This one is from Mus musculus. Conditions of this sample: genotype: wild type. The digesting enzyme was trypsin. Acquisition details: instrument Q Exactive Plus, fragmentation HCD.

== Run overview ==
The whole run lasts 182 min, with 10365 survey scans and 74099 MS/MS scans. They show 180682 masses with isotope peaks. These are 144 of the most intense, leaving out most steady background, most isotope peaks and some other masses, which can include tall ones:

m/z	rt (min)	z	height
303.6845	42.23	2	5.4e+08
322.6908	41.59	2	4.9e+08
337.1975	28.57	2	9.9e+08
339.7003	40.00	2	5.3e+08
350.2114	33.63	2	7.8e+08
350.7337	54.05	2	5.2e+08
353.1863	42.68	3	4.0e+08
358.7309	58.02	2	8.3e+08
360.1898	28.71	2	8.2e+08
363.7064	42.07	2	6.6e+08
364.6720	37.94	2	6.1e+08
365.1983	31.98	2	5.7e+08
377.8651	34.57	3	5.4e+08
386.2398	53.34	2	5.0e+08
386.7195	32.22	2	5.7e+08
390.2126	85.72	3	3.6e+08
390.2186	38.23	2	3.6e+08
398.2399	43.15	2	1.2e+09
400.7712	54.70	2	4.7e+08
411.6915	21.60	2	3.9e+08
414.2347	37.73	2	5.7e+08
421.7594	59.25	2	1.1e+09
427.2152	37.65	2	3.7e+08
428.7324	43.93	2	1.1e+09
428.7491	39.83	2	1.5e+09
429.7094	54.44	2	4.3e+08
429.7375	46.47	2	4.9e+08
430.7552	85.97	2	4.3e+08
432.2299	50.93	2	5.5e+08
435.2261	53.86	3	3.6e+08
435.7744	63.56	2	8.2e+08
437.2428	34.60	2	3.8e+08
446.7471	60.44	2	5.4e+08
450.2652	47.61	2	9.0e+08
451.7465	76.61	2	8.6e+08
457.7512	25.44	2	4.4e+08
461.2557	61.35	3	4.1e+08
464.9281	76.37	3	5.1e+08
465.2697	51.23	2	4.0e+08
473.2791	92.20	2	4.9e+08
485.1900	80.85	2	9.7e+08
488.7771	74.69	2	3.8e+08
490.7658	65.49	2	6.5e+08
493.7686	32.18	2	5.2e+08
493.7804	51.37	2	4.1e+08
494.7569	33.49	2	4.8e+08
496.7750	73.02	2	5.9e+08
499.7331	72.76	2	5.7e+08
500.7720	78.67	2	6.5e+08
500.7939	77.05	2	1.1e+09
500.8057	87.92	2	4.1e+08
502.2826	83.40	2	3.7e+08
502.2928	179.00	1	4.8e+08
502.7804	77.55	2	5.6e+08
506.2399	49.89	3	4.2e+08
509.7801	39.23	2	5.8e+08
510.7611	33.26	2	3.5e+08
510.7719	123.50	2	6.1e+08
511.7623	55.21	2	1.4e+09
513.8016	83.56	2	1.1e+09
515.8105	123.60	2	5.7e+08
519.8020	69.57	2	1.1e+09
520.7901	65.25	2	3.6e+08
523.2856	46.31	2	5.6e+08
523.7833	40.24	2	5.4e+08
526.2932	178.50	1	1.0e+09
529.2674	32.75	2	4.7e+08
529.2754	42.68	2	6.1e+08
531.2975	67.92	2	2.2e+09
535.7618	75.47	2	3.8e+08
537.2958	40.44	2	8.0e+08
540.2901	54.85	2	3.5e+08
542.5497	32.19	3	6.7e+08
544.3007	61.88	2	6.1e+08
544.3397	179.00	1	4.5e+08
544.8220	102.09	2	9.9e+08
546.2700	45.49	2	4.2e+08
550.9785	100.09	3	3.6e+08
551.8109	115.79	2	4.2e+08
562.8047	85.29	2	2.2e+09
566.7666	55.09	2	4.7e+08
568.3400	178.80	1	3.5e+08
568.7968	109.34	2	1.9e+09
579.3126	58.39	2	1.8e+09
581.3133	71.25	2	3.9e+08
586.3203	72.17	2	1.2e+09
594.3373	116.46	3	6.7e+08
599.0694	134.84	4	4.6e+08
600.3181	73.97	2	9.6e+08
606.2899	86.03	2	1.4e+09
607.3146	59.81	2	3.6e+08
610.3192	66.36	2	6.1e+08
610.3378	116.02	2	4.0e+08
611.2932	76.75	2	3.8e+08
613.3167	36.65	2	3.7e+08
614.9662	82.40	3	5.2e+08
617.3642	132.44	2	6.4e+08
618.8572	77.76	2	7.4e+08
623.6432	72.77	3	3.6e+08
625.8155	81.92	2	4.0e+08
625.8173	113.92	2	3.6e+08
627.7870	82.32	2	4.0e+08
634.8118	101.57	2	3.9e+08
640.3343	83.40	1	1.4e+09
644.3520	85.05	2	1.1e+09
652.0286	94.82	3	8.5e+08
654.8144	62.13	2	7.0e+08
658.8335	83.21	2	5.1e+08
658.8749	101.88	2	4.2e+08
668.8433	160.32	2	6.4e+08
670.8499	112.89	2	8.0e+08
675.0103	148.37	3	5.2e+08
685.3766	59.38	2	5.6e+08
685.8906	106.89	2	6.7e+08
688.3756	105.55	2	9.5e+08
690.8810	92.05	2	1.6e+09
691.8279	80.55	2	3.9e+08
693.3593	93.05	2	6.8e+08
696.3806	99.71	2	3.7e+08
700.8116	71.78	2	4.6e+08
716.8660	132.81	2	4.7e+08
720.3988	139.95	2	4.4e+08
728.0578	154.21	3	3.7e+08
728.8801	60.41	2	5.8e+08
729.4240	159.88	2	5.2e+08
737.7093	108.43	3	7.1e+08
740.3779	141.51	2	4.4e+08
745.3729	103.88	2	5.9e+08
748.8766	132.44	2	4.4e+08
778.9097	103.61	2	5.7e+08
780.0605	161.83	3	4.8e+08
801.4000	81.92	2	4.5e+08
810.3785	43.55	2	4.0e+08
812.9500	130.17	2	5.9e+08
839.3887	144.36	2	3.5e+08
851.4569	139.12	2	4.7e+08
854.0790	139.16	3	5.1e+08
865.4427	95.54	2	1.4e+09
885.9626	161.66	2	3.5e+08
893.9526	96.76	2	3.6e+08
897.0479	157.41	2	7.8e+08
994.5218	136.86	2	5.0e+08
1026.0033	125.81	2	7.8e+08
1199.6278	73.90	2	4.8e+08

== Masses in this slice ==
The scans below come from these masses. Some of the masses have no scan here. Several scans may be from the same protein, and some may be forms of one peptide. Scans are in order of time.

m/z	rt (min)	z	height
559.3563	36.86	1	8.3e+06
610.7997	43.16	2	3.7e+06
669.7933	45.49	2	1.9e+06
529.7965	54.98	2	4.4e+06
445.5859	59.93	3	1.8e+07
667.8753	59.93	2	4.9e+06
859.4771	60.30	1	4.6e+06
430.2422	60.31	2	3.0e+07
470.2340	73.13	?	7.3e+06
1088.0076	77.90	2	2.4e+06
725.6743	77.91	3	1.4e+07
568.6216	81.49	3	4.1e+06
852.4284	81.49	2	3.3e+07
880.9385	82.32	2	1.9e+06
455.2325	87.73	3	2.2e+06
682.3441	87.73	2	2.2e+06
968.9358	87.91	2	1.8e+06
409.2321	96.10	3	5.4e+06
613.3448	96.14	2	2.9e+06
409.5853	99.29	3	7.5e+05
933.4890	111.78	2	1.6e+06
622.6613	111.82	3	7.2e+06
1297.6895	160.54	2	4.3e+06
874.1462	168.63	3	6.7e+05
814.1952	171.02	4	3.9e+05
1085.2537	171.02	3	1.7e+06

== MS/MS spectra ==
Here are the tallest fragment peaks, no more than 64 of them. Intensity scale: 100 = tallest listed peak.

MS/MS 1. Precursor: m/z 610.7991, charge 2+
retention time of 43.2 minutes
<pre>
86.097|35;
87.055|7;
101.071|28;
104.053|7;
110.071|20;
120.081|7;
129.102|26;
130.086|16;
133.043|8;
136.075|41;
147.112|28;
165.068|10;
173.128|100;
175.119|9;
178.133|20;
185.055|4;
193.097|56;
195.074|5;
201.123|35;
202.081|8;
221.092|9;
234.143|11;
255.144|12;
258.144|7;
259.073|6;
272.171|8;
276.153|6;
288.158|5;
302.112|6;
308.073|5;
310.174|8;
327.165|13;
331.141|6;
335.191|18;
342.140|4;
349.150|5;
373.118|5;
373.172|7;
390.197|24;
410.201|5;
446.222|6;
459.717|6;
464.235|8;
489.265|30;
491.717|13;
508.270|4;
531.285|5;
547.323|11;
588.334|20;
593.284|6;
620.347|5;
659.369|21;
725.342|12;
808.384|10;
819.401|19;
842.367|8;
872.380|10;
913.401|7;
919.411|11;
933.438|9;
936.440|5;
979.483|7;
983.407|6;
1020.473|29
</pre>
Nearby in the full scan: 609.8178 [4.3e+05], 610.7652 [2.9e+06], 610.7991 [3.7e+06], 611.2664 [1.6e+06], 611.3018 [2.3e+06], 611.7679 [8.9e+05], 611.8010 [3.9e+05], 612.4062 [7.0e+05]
Candidate: SLSNC(cam)AVVNEK, probability 99%
From: Vesicle-fusing ATPase (Nsf, P46460)
Annotation:
a2: 173.13
imm(L/I): 86.10
b2: 201.12
y4: 489.27
y9: 1020.47
y1: 147.11
y1-H2O: 129.10
y3: 390.20
y6: 659.37
y5: 588.33
y7: 819.40
y1-NH3: 130.09
y8: 933.44
int(SN): 202.08
imm(C(cam)): 133.04
imm(N): 87.06
y2-H2O: 258.14
y3-NH3: 373.17
int(C(cam)AV): 331.14
y2: 276.15
y7(2+): 410.20
b3: 288.16

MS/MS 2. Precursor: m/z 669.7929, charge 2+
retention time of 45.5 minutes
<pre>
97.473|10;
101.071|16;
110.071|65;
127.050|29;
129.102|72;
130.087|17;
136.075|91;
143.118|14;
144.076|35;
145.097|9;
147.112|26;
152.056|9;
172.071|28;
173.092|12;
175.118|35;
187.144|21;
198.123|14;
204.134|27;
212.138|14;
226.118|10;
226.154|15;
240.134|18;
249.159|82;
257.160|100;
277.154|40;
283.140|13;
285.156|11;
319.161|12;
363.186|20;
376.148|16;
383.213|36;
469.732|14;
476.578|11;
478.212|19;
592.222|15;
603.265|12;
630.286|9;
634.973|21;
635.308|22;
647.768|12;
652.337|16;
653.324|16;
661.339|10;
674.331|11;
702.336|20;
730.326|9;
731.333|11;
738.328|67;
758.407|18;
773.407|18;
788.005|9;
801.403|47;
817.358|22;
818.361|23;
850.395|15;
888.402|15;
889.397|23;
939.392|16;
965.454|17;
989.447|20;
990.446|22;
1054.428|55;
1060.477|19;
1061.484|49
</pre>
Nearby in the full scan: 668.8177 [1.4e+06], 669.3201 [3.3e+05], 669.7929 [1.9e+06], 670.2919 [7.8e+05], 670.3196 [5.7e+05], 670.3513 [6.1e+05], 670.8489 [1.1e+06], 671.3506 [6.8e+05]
Candidate: (cam)-NIDSNPYDTDK, probability 90%
From: Vesicle-fusing ATPase (Nsf, P46460)
Annotation:
a2: 257.16
imm(Y): 136.08
y1-H2O: 129.10
y6: 738.33
y9: 1054.43
a1: 144.08
b1: 172.07
y1: 147.11
y3: 363.19
y4: 478.21
y1-NH3: 130.09
int(PYD): 376.15
int(PYDTD): 592.22
b2: 285.16

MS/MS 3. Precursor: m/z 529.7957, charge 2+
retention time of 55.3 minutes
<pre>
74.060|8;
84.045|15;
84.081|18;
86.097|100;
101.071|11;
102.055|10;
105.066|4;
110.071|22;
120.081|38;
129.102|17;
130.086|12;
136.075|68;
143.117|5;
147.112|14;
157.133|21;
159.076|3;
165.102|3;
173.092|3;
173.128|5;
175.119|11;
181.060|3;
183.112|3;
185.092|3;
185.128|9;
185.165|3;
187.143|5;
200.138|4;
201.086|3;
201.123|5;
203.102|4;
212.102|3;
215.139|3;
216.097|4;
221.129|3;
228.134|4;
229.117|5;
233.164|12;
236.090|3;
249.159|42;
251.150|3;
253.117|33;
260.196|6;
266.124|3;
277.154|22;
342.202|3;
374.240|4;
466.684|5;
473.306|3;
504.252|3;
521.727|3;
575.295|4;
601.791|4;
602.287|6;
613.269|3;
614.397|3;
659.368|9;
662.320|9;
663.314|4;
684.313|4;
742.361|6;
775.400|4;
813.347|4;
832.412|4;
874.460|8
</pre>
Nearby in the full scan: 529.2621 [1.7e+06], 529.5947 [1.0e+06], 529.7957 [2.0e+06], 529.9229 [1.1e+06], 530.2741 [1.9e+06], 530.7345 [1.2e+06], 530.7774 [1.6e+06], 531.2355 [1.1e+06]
Candidate: ALSQADVNLK, probability 85%
From: Protein rogdi homolog (Rogdi, Q3TDK6)
Annotation:
imm(L/I): 86.10
a2: 157.13
imm(K-NH3): 84.08
y1-H2O: 129.10
imm(Q-NH3): 84.05
y1: 147.11
y1-NH3: 130.09
imm(Q): 101.07
b2: 185.13
y6: 659.37
y8: 874.46
y2: 260.20
y3: 374.24
y4: 473.31

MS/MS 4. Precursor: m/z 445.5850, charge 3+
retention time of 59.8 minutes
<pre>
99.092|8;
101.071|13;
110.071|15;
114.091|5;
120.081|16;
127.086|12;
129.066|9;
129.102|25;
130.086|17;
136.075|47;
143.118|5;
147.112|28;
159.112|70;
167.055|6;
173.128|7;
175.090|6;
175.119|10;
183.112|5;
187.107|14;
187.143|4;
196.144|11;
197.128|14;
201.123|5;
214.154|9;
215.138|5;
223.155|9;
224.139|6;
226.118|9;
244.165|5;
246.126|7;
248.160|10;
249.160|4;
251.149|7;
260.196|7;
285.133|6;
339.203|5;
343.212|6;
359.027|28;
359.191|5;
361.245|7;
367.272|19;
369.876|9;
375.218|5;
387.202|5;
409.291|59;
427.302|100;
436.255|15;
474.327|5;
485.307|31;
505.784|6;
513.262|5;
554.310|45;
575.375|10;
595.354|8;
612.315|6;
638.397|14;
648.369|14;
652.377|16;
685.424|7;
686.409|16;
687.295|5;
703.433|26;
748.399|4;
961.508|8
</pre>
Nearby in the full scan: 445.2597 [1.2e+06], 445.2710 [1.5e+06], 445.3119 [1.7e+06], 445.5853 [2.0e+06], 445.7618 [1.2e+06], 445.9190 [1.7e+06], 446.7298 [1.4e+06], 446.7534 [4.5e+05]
Candidate: AGVPLRVEGPPDK, probability 90%
From: Ganglioside-induced differentiation-associated protein 1 (Gdap1, O88741)
Annotation:
y10(2+): 554.31
y1: 147.11
y1-H2O: 129.10
y1-NH3: 130.09
a2: 101.07
y10(3+): 369.88
b2: 129.07
y9(2+): 505.78
y3: 359.19
y5: 513.26

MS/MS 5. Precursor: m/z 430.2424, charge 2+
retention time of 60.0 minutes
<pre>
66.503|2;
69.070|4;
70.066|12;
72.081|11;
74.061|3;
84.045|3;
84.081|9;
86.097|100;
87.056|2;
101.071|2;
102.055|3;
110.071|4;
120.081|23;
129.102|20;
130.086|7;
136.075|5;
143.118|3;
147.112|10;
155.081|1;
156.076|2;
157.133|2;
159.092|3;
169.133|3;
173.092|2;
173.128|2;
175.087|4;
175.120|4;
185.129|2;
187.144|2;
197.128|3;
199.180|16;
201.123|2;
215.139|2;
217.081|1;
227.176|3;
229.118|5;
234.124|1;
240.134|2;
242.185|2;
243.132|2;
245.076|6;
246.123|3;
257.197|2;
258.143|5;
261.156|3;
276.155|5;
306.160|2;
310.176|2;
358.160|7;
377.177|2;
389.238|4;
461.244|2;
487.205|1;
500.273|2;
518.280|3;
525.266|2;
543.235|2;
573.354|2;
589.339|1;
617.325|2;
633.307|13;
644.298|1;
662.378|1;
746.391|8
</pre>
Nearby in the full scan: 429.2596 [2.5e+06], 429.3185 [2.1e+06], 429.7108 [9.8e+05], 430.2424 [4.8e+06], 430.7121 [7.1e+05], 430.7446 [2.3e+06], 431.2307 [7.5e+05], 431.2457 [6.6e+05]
Candidate: ILDELEK, probability 95%
From: Ganglioside-induced differentiation-associated protein 1 (Gdap1, O88741) (or a close relative)
Annotation:
imm(L/I): 86.10
y1-H2O: 129.10
a2: 199.18
y5: 633.31
y1: 147.11
imm(K-NH3): 84.08
y6: 746.39
y1-NH3: 130.09
int(LDE): 358.16
int(DE): 245.08
int(LD): 229.12
y2: 276.16
y2-H2O: 258.14
y3: 389.24
imm(E-H2O): 84.05
imm(E): 102.06
y4: 518.28
b2: 227.18
int(EL): 243.13
int(LD-CO): 201.12
int(EL-CO): 215.14
y4-H2O: 500.27
int(DELE): 487.21
int(DE-CO): 217.08

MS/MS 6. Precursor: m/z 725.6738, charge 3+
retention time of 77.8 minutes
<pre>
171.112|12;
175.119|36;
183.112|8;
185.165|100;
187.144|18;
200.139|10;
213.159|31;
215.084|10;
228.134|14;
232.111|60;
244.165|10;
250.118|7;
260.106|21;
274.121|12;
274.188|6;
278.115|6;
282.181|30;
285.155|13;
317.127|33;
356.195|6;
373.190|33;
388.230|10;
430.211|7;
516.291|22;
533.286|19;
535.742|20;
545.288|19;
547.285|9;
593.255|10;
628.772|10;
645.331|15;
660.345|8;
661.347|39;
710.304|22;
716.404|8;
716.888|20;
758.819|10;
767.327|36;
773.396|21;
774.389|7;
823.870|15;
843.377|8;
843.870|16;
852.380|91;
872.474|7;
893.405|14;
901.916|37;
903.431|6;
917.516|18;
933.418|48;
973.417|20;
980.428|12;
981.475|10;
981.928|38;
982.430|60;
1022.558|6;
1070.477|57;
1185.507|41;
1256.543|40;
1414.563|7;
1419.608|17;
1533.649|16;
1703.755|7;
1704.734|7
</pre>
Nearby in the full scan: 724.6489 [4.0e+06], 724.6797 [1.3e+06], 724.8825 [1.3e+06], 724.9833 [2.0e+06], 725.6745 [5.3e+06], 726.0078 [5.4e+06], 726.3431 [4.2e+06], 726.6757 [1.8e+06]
Candidate: VIC(cam)VGLNYADHC(cam)QEQNVR, probability 99%
From: Oxaloacetate tautomerase Fahd2a, mitochondrial (Fahd2a, Q3TC72)
Annotation:
a2: 185.17
y14(2+): 852.38
int(C(cam)V-CO): 232.11
y16(2+) M+1: 982.43
y8: 1070.48
y7: 933.42
y9: 1185.51
y10: 1256.54
y16(2+): 981.93
y15(2+): 901.92
y12(2+): 767.33
y1: 175.12
b3: 373.19
int(C(cam)VG): 317.13
b2: 213.16
y11(2+): 710.30
y4: 516.29
int(C(cam)V): 260.11
y6: 773.40
y16-NH3(2+): 973.42
y8(2+): 535.74
y11: 1419.61
y14-NH3(2+): 843.87
y12: 1533.65
y5: 645.33
y13(2+): 823.87
y15-NH3(2+): 893.41
int(LN): 228.13
int(GLN): 285.16
int(GL): 171.11
int(IC(cam)): 274.12
int(LN-CO): 200.14
y12-NH3(2+): 758.82
y10(2+): 628.77
y9(2+): 593.26
y3: 388.23
y14-H2O(2+): 843.38
int(NY-CO): 250.12
y14: 1703.76
int(IC(cam)VG): 430.21
y2: 274.19
int(NY): 278.12

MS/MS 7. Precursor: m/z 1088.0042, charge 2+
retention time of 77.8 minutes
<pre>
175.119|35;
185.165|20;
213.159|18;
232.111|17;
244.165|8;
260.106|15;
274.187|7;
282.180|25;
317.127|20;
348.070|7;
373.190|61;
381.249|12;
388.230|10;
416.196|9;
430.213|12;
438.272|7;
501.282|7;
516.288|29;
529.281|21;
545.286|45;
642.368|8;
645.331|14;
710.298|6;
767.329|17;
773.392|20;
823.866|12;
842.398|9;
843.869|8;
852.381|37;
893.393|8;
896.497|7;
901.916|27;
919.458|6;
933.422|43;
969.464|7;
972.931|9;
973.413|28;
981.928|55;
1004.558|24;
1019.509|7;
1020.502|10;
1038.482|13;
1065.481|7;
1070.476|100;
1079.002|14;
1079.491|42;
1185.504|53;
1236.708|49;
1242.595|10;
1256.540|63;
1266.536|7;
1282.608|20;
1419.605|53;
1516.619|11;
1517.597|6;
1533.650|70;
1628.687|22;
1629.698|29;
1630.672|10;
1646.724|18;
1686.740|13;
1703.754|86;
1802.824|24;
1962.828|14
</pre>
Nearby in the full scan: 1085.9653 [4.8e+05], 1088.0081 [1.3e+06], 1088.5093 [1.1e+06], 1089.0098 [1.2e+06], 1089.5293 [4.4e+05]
Same neutral mass as scan 6, in a different charge state and at about the same time. Shared peaks include that scan's y11(2+), y12, y12(2+), y13(2+), y14, y14(2+), y15(2+) and y16(2+).
Candidate: VIC(cam)VGLNYADHC(cam)QEQNVR, probability 99%
From: Oxaloacetate tautomerase Fahd2a, mitochondrial (Fahd2a, Q3TC72)
Annotation:
y8: 1070.48
y14: 1703.75
y12: 1533.65
y10: 1256.54
b3: 373.19
y16(2+): 981.93
y9: 1185.50
y11: 1419.61
y7: 933.42
p-NH3(2+): 1079.49
y14(2+): 852.38
y1: 175.12
y13-NH3: 1629.70
y4: 516.29
y16-NH3(2+): 973.41
y15(2+): 901.92
y15: 1802.82
b5: 529.28
y6: 773.39
int(C(cam)VG): 317.13
a2: 185.17
y13: 1646.72
b2: 213.16
int(C(cam)V-CO): 232.11
y12(2+): 767.33
int(C(cam)V): 260.11
y5: 645.33
p-H2O(2+): 1079.00
y17(2+): 1038.48
y14-NH3: 1686.74
int(IC(cam)VG): 430.21
y13(2+): 823.87
y12-NH3: 1516.62
y3: 388.23
b11: 1242.60
y16-H2O(2+): 972.93
y15-NH3(2+): 893.39
b6: 642.37
y14-NH3(2+): 843.87
y2: 274.19
a5: 501.28
b8: 919.46
y11(2+): 710.30

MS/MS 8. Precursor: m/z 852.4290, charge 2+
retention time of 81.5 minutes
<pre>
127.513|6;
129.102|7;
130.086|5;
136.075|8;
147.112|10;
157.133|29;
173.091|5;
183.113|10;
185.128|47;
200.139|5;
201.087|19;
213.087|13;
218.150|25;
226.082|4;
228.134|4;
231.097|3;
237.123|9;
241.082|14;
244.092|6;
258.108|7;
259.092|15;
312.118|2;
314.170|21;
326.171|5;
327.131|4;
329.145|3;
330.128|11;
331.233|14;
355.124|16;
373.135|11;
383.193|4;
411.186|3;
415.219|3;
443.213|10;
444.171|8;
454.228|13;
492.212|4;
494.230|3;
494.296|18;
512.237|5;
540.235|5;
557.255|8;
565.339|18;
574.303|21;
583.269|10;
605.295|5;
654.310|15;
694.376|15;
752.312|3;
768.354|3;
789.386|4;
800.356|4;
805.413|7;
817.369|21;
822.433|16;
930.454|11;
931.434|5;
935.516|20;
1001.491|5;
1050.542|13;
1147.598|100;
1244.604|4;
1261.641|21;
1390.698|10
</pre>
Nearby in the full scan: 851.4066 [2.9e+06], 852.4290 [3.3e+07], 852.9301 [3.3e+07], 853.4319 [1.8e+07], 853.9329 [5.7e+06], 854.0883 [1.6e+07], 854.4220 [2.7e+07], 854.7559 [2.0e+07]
Candidate: LAEENPDLQEAYIAK, probability 99%
From: Ganglioside-induced differentiation-associated protein 1 (Gdap1, O88741)
Annotation:
y10: 1147.60
b2: 185.13
a2: 157.13
y2: 218.15
b3: 314.17
y11: 1261.64
y10(2+): 574.30
y8: 935.52
int(AE): 201.09
y4: 494.30
y5: 565.34
y7: 822.43
int(EEN-H2O): 355.12
b6: 654.31
y6: 694.38
int(EE): 259.09
y3: 331.23
int(EE-H2O): 241.08
int(PDLQ): 454.23
y9: 1050.54
int(PD): 213.09
int(AEE): 330.13
int(EEN): 373.14
int(PDLQE): 583.27
b4: 443.21
y1: 147.11
int(AEEN): 444.17
b5: 557.26
imm(Y): 136.08
y7-NH3: 805.41
int(QE): 258.11
y1-H2O: 129.10
int(EN): 244.09
y2-H2O: 200.14
int(PDL): 326.17
y1-NH3: 130.09
int(AE-CO): 173.09
y11-NH3: 1244.60
int(NPD): 327.13
int(EN-H2O): 226.08
int(QEAY): 492.21
int(EE-CO): 231.10
a4: 415.22
b7-NH3: 752.31
int(QEA): 329.15
int(AEE-H2O): 312.12

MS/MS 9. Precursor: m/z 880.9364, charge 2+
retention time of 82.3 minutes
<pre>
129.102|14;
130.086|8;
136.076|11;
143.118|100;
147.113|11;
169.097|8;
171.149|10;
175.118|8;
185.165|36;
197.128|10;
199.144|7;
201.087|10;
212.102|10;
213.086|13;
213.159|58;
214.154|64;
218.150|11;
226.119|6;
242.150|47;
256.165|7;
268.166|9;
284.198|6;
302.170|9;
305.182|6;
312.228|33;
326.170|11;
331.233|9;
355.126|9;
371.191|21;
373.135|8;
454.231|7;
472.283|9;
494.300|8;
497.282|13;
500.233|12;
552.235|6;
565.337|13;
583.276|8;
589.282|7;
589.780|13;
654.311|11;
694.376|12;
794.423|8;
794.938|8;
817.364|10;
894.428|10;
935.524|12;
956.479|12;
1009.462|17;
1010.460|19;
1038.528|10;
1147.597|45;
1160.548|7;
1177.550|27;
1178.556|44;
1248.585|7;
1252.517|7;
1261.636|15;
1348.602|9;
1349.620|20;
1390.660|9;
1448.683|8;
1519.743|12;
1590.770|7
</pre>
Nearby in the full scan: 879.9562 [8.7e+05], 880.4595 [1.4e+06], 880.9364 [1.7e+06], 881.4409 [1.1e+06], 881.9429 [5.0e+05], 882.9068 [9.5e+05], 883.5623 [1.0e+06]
Compared with scan 8, the neutral mass is about 57.01 Da heavier. The peaks in common include scan 8's y2, y3, y4, y5, y6, y8, y10 and y11. Shifted by that mass: scan 8's b2 to 242.15, b3 to 371.19, b4 to 500.23.
Candidate: (cam)-LAEENPDLQEAYIAK, probability 85%
From: Ganglioside-induced differentiation-associated protein 1 (Gdap1, O88741)
Annotation:
a1: 143.12
a2: 214.15
b2: 242.15
y10: 1147.60
b3: 371.19
y11: 1261.64
y1-H2O: 129.10
y5: 565.34
int(PD): 213.09
b4: 500.23
y13: 1519.74
y8: 935.52
y6: 694.38
y2: 218.15
int(PDL): 326.17
y1: 147.11
int(PDLQEA): 654.31
imm(Y): 136.08
int(AE): 201.09
int(NP): 212.10
y12: 1390.66
int(EEN-H2O): 355.13
y3: 331.23
y4: 494.30
int(EEN): 373.14
y1-NH3: 130.09
int(PDLQE): 583.28
int(PDLQ): 454.23
y14: 1590.77

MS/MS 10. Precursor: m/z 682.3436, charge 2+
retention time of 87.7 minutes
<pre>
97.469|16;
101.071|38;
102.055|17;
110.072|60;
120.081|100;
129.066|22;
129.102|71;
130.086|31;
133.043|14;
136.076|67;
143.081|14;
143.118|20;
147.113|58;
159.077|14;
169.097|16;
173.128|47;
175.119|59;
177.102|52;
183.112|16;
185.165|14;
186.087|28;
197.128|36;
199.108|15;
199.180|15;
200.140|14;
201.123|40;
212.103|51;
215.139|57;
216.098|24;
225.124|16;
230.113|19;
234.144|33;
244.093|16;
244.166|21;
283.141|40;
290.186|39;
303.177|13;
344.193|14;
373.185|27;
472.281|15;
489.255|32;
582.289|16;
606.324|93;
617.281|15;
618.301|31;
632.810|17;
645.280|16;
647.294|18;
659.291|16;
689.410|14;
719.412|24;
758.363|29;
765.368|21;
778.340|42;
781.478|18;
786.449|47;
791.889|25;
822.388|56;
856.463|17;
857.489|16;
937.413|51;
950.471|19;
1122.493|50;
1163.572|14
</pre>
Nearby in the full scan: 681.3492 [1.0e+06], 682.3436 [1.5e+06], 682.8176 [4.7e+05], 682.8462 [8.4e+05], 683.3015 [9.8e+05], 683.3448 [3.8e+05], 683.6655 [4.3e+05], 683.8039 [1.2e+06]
Candidate: VTFC(cam)HLPFQSK, probability 99%
From: Syntaxin-binding protein 5 (Stxbp5, Q8K400)
Annotation:
imm(F): 120.08
y5: 606.32
y1-H2O: 129.10
imm(H): 110.07
y1: 147.11
a2: 173.13
b2: 201.12
imm(Q): 101.07
y2: 234.14
y1-NH3: 130.09
b6: 758.36
int(PFQ): 373.19
y6: 719.41
y10(2+): 632.81
y7: 856.46
b2-H2O: 183.11
b5: 645.28
y9(2+): 582.29
a5: 617.28
y3-H2O: 344.19
y9: 1163.57
imm(C(cam)): 133.04

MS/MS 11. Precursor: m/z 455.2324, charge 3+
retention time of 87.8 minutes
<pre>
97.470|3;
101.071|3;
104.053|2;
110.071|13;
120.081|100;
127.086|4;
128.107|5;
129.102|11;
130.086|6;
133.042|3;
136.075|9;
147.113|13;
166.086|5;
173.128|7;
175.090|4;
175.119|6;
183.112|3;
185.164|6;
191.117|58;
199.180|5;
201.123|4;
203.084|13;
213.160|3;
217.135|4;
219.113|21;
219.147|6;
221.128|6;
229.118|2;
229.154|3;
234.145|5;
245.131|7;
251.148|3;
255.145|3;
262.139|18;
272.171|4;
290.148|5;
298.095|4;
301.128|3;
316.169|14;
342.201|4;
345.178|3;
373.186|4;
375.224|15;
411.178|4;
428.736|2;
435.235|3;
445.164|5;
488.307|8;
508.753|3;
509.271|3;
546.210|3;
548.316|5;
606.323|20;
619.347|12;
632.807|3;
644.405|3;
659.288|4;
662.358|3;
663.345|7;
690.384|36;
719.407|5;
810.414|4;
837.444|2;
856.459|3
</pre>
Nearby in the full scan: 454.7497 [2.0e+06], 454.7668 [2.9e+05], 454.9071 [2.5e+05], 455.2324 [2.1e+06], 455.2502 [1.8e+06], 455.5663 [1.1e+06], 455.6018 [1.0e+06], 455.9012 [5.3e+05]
Same neutral mass as scan 10, at another charge and at about the same time. Recurring here: scan 10's b2, y1, y2, y5, y6, y7 and y10(2+).
Candidate: VTFC(cam)HLPFQSK, probability 99%
From: Syntaxin-binding protein 5 (Stxbp5, Q8K400)
Annotation:
imm(F): 120.08
y5: 606.32
imm(H): 110.07
y1: 147.11
y1-H2O: 129.10
a2: 173.13
y1-NH3: 130.09
y2: 234.15
y6: 719.41
int(FC(cam)H): 445.16
b2: 201.12
int(PFQ): 373.19
int(C(cam)HL): 411.18
y7: 856.46
imm(C(cam)): 133.04
y4: 509.27
y8(2+): 508.75
imm(Q): 101.07
y3-NH3: 345.18
b2-H2O: 183.11
int(TFC(cam)H): 546.21
y10(2+): 632.81
y7(2+): 428.74
Probable second peptide in the scan: AFAMIIDK, charge 2, m/z 454.75; its peaks: b2 219.11, y2 262.14, b3 290.15, y3 375.22, y4 488.31, y5 619.35, y6 690.38

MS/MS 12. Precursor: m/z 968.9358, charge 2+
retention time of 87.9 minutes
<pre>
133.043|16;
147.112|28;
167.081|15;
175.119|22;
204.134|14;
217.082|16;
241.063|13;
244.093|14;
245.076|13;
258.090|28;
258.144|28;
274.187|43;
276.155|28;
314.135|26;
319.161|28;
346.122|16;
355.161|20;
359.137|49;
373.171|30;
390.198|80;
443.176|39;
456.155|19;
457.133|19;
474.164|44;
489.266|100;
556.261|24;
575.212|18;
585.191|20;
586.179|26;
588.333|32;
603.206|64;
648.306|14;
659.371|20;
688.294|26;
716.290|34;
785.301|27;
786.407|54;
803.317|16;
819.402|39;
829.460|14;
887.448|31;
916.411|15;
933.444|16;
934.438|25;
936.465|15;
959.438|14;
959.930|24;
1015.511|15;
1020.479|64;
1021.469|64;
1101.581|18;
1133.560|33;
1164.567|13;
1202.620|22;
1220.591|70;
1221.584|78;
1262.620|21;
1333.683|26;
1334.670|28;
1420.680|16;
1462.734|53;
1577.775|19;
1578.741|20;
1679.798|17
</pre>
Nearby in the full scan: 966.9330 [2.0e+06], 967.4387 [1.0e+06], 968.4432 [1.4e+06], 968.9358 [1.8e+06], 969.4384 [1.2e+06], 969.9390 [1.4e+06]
Candidate: C(cam)PTDELSLSNC(cam)AVVNEK picked at isotope +1, probability 65%; C(cam)PTDELSLSN(deam)C(cam)AVVNEK, probability 20%
From: Vesicle-fusing ATPase (Nsf, P46460)
Annotation (best match):
y4: 489.27
y3: 390.20
y11: 1220.59
y9: 1020.48
b5: 603.21
b3: 359.14
b4: 474.16
int(PTDE): 443.18
y7: 819.40
b6: 716.29
y10: 1133.56
y5: 588.33
y3-NH3: 373.17
y2: 276.16
b2: 258.09
y1: 147.11
y2-H2O: 258.14
a6: 688.29
int(PTD): 314.14
y12: 1333.68
p-NH3(2+): 959.93
int(PTDEL): 556.26
b5-H2O: 585.19
y6: 659.37
b4-H2O: 456.16
a5: 575.21
y8: 933.44
b7: 803.32
a1: 133.04
int(TDE): 346.12
int(TD): 217.08
b8: 916.41
int(NE): 244.09
p-H2O(2+): 959.44
int(DE): 245.08

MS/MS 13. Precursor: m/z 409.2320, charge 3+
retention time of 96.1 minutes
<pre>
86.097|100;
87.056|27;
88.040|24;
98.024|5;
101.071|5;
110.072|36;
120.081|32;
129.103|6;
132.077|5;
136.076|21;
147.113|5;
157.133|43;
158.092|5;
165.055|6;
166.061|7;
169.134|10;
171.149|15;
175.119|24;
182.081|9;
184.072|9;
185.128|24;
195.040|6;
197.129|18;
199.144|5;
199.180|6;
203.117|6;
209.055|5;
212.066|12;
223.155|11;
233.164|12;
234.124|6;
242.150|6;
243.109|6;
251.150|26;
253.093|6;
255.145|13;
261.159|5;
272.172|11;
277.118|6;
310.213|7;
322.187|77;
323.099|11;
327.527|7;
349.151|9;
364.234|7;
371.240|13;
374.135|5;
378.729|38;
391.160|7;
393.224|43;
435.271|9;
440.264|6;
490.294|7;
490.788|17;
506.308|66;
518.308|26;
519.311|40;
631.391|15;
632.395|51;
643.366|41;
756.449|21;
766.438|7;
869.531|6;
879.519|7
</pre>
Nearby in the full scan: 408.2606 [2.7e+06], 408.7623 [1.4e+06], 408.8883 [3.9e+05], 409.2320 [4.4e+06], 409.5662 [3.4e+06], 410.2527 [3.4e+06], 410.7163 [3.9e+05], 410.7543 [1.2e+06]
Candidate: NNQLLHLAFR, probability 99%
From: Protein rogdi homolog (Rogdi, Q3TDK6)
Annotation:
imm(L/I): 86.10
y2: 322.19
y4: 506.31
int(LA-CO): 157.13
y3: 393.22
y5: 643.37
y6(2+): 378.73
imm(H): 110.07
imm(F): 120.08
a1: 87.06
int(LH): 251.15
y1: 175.12
int(LA): 185.13
y6: 756.45
y8-NH3(2+): 490.79
b2-NH3: 212.07
int(LH-CO): 223.16
y7(2+): 435.27
int(LLH): 364.23
int(NQ): 243.11
int(QL): 242.15
y7: 869.53
imm(Q): 101.07
y1-NH3: 158.09

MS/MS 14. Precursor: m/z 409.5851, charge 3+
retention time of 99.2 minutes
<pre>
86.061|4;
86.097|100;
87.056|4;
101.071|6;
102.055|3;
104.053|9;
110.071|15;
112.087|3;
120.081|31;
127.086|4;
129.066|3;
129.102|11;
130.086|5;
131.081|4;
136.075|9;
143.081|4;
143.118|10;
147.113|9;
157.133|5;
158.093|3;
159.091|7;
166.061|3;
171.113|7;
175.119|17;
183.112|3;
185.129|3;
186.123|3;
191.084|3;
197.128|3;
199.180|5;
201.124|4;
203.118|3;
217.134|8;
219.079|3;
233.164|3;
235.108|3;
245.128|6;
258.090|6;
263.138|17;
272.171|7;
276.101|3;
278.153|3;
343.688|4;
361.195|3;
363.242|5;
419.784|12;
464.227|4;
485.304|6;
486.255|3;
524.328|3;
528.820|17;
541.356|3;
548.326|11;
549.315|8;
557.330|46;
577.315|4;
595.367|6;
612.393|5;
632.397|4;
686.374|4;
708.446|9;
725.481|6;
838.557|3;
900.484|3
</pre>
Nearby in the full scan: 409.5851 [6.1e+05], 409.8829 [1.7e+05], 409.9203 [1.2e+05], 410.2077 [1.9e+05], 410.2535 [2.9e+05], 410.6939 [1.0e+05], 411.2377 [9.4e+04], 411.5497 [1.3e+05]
Candidate: LGSMILALRPR, probability 99%
From: Ganglioside-induced differentiation-associated protein 1 (Gdap1, O88741)
Annotation:
imm(L/I): 86.10
y10(2+): 557.33
y1: 175.12
y9(2+): 528.82
y7(2+): 419.78
y10-H2O(2+): 548.33
a2: 143.12
imm(M): 104.05
y6-NH3: 708.45
b2: 171.11
y2: 272.17
y6: 725.48
y5-NH3: 595.37
int(GSM-H2O): 258.09
y8(2+): 485.30
y5: 612.39
int(LA-CO): 157.13
y6(2+): 363.24
y7: 838.56
y1-NH3: 158.09
int(LA): 185.13
y4-NH3: 524.33
imm(R-NH3): 112.09
int(SM): 219.08
int(SM-CO): 191.08
int(GSM): 276.10
y4: 541.36

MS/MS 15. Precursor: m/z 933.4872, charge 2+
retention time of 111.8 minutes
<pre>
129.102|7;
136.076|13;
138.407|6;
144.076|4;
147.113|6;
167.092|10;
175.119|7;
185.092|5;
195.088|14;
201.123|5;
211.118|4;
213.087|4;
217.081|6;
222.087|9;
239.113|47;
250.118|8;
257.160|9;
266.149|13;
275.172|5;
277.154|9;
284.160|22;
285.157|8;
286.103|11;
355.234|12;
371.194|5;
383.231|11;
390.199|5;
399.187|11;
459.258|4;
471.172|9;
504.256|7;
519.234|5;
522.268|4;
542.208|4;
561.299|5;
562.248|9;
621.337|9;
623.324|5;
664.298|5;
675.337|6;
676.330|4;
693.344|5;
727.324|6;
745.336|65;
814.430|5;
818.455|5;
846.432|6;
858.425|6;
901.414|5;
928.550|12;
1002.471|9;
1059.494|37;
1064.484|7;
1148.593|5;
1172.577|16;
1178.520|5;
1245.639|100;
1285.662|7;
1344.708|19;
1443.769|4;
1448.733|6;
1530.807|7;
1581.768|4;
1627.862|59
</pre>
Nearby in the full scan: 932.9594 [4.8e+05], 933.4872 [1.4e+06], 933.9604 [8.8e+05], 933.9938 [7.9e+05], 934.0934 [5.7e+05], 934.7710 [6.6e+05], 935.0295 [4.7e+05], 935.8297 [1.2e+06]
Candidate: THPSVVPGC(cam)IAFSLPQR, probability 99%
From: Vesicle-fusing ATPase (Nsf, P46460)
Annotation:
y11: 1245.64
y15: 1627.86
b2: 239.11
int(PSV): 284.16
y12: 1344.71
int(PSV-H2O): 266.15
int(PSVV): 383.23
b6: 621.34
b5-H2O: 504.26
y14: 1530.81
y1: 175.12
b14-H2O: 1448.73
b16(2+): 846.43
y10: 1148.59
y11(2+): 623.32
y15(2+): 814.43
y7: 818.46
a2: 211.12
y13: 1443.77
b5: 522.27
Probable second peptide in the scan: ESSIYLIGGSIPEEDAGK, charge 2, m/z 932.96; its peaks: y1 147.11, b2 217.08, y3 275.17, y4 390.20, b6 693.34, y7 745.34, y8 858.43, y10 1002.47, y11 1059.49, y12 1172.58, y13 1285.66

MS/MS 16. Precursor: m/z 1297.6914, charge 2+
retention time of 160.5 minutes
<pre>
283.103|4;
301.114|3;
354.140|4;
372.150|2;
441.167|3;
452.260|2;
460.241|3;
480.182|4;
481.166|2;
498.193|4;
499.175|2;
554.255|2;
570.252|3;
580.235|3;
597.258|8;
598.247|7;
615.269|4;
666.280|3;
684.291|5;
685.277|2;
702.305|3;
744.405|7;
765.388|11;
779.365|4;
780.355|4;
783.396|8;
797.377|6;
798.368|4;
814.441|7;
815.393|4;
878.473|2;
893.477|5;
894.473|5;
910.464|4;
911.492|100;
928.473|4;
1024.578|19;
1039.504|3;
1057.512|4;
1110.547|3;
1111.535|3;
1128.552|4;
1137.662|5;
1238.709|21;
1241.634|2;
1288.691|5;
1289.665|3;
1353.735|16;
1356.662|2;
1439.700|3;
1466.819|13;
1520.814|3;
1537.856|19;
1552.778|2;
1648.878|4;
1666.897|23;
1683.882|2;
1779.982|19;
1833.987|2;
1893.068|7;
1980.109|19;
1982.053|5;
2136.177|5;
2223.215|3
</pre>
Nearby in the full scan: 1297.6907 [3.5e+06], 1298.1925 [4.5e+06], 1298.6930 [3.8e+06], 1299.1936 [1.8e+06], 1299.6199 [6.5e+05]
Candidate: EGNASGVSLLEALDTILPPTRPTDK, probability 99%
From: Elongation factor 1-alpha 2 (Eef1a2, P62631)
Annotation:
y8: 911.49
y15: 1666.90
y11: 1238.71
y9: 1024.58
y18: 1980.11
y14: 1537.86
y16: 1779.98
y12: 1353.74
y13: 1466.82
b7-H2O: 597.26
b7-NH3: 598.25
y17: 1893.07
y7: 814.44
b9-H2O: 797.38
p-H2O(2+): 1288.69
y8-NH3: 894.47
y10: 1137.66
y8-H2O: 893.48
y20: 2136.18
b8-H2O: 684.29
b12: 1128.55
b3-H2O: 283.10
b11: 1057.51
b10: 928.47
b4-H2O: 354.14
b10-H2O: 910.46
b6-H2O: 498.19
b7: 615.27
b9: 815.39
b9-NH3: 798.37
y15-H2O: 1648.88
b12-H2O: 1110.55
b3: 301.11
b15-H2O: 1439.70
y4: 460.24
b5-H2O: 441.17
b12-NH3: 1111.54
y21: 2223.22
b8: 702.31
b11-H2O: 1039.50
b16-H2O: 1552.78
b8-NH3: 685.28
int(PPTR): 452.26
b14: 1356.66
b13: 1241.63
b4: 372.15
b17: 1683.88
b6-NH3: 499.18

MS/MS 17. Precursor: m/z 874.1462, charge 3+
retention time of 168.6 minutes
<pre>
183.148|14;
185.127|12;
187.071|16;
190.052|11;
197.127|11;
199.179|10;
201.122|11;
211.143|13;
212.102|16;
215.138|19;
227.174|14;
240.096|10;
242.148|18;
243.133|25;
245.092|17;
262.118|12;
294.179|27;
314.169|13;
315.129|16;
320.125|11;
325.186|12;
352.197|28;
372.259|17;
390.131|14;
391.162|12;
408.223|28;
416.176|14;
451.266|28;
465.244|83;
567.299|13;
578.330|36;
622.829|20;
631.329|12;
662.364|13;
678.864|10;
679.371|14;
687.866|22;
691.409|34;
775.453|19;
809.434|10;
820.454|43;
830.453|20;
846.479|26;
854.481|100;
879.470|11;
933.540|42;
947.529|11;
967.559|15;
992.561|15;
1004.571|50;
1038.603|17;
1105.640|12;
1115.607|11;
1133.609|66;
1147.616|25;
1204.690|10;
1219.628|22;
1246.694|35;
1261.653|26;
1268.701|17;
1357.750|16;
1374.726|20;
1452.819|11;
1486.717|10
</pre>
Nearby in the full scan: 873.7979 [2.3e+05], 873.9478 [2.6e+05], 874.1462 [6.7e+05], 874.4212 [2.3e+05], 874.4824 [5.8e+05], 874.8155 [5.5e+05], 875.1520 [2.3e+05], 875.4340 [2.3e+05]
Candidate: TIHVPNIATGEQLLEALELLGNFK, probability 99%
From: Vesicle-fusing ATPase (Nsf, P46460)
Annotation:
y4: 465.24
b11: 1133.61
y7: 820.45
y8: 933.54
y5: 578.33
y11: 1246.69
y6: 691.41
b4: 451.27
y3: 408.22
b3: 352.20
y2: 294.18
b12: 1261.65
b8: 846.48
int(LE): 243.13
b13(2+): 687.87
b13: 1374.73
b2: 215.14
b7: 775.45
int(QL): 242.15
int(PN): 212.10
int(GE): 187.07
int(GEQ): 315.13
int(LL): 227.17
b13-H2O(2+) M+1: 679.37
int(TGEQ): 416.18
b11(2+): 567.30
b6: 662.36
int(LEA): 314.17
int(NF): 262.12
int(IA): 185.13
b12(2+): 631.33
int(PNI): 325.19
y16-NH3(2+): 879.47
y10-H2O: 1115.61
b2-H2O: 197.13
b9: 947.53
b13-H2O(2+): 678.86
int(LL-CO): 199.18

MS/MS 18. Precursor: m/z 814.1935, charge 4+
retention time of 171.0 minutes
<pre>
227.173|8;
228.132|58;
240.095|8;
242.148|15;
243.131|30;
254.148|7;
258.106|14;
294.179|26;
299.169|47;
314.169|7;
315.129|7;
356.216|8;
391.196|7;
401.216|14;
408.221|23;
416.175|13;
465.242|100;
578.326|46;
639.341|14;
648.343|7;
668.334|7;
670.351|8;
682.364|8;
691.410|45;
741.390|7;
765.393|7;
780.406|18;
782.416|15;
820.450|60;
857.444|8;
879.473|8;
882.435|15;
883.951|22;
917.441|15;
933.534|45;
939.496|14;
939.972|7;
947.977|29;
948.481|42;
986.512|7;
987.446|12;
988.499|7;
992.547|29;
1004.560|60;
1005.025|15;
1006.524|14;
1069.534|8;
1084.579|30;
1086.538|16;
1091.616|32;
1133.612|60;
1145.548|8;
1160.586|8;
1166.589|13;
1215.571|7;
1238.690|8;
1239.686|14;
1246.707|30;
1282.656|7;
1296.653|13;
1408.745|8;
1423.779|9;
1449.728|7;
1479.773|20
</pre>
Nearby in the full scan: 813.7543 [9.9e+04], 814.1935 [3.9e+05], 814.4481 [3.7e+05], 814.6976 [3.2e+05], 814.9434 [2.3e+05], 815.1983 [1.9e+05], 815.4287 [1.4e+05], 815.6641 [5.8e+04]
Compared with scan 17, the neutral mass is about 633.33 Da heavier. Shared peaks include that scan's y2, y3, y4, y5, y6, y7, y8 and y11. Shifted by that mass, divided by the ion's charge: that scan's b4 to 1084.58 (b10 here), b11(2+) to 883.95 (b17(2+) here), b12(2+) to 947.98 (b18(2+) here).
Candidate: LNAFSTTIHVPNIATGEQLLEALELLGNFK, probability 99%
From: Vesicle-fusing ATPase (Nsf, P46460)
Annotation:
y4: 465.24
y7: 820.45
y10: 1133.61
b2: 228.13
b3: 299.17
y5: 578.33
y8: 933.53
y6: 691.41
b18(2+) M+1: 948.48
int(LE): 243.13
b10: 1084.58
y11: 1246.71
b18(2+): 947.98
y2: 294.18
y3: 408.22
b17(2+): 883.95
b14: 1479.77
int(QL): 242.15
int(EQ): 258.11
int(TGEQ): 416.18
b13: 1408.75
int(LL): 227.17
int(LLE): 356.22
int(EQ-H2O): 240.10
y3-NH3: 391.20
b12(2+): 648.34
int(GEQ): 315.13
int(LEA): 314.17

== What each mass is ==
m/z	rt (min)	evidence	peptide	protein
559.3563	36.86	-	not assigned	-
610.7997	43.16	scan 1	SLSNC(cam)AVVNEK	Nsf
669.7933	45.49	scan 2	(cam)-NIDSNPYDTDK	Nsf
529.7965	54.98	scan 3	ALSQADVNLK	Rogdi
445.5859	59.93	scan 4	AGVPLRVEGPPDK	Gdap1
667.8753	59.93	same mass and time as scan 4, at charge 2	AGVPLRVEGPPDK	Gdap1
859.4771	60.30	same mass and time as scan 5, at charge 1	ILDELEK	Gdap1 (or a close relative)
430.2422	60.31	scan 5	ILDELEK	Gdap1 (or a close relative)
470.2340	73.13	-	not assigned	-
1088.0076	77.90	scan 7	VIC(cam)VGLNYADHC(cam)QEQNVR	Fahd2a
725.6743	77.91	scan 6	VIC(cam)VGLNYADHC(cam)QEQNVR	Fahd2a
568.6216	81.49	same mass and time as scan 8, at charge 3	LAEENPDLQEAYIAK	Gdap1
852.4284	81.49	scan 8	LAEENPDLQEAYIAK	Gdap1
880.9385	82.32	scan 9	(cam)-LAEENPDLQEAYIAK	Gdap1
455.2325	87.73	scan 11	VTFC(cam)HLPFQSK	Stxbp5
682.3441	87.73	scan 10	VTFC(cam)HLPFQSK	Stxbp5
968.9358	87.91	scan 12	C(cam)PTDELSLSNC(cam)AVVNEK picked at isotope +1 (uncertain)	Nsf
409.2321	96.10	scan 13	NNQLLHLAFR	Rogdi
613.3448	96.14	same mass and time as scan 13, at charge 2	NNQLLHLAFR	Rogdi
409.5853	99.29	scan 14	LGSMILALRPR	Gdap1
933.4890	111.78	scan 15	THPSVVPGC(cam)IAFSLPQR	Nsf
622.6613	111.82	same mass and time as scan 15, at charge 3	THPSVVPGC(cam)IAFSLPQR	Nsf
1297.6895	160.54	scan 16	EGNASGVSLLEALDTILPPTRPTDK	Eef1a2
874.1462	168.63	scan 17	TIHVPNIATGEQLLEALELLGNFK	Nsf
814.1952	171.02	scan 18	LNAFSTTIHVPNIATGEQLLEALELLGNFK	Nsf
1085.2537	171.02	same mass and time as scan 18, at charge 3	LNAFSTTIHVPNIATGEQLLEALELLGNFK	Nsf

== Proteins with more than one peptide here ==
- Scans 1, 2, 12, 15, 17 and 18: 6 peptides of Vesicle-fusing ATPase (Nsf, P46460). These scans cover residues 11-27, 51-67, 106-116 and 658-687 of its 744 residues.
- Scans 3 and 13: 2 peptides of Protein rogdi homolog (Rogdi, Q3TDK6). These scans cover residues 81-90 and 94-103 of its 287 residues.
- Scans 4, 5, 8, 9 and 14: 4 peptides of Ganglioside-induced differentiation-associated protein 1 (Gdap1, O88741). These scans cover residues 10-22, 174-188, 208-214 and 344-354 of its 358 residues. 1 of the peptides could also come from a close relative.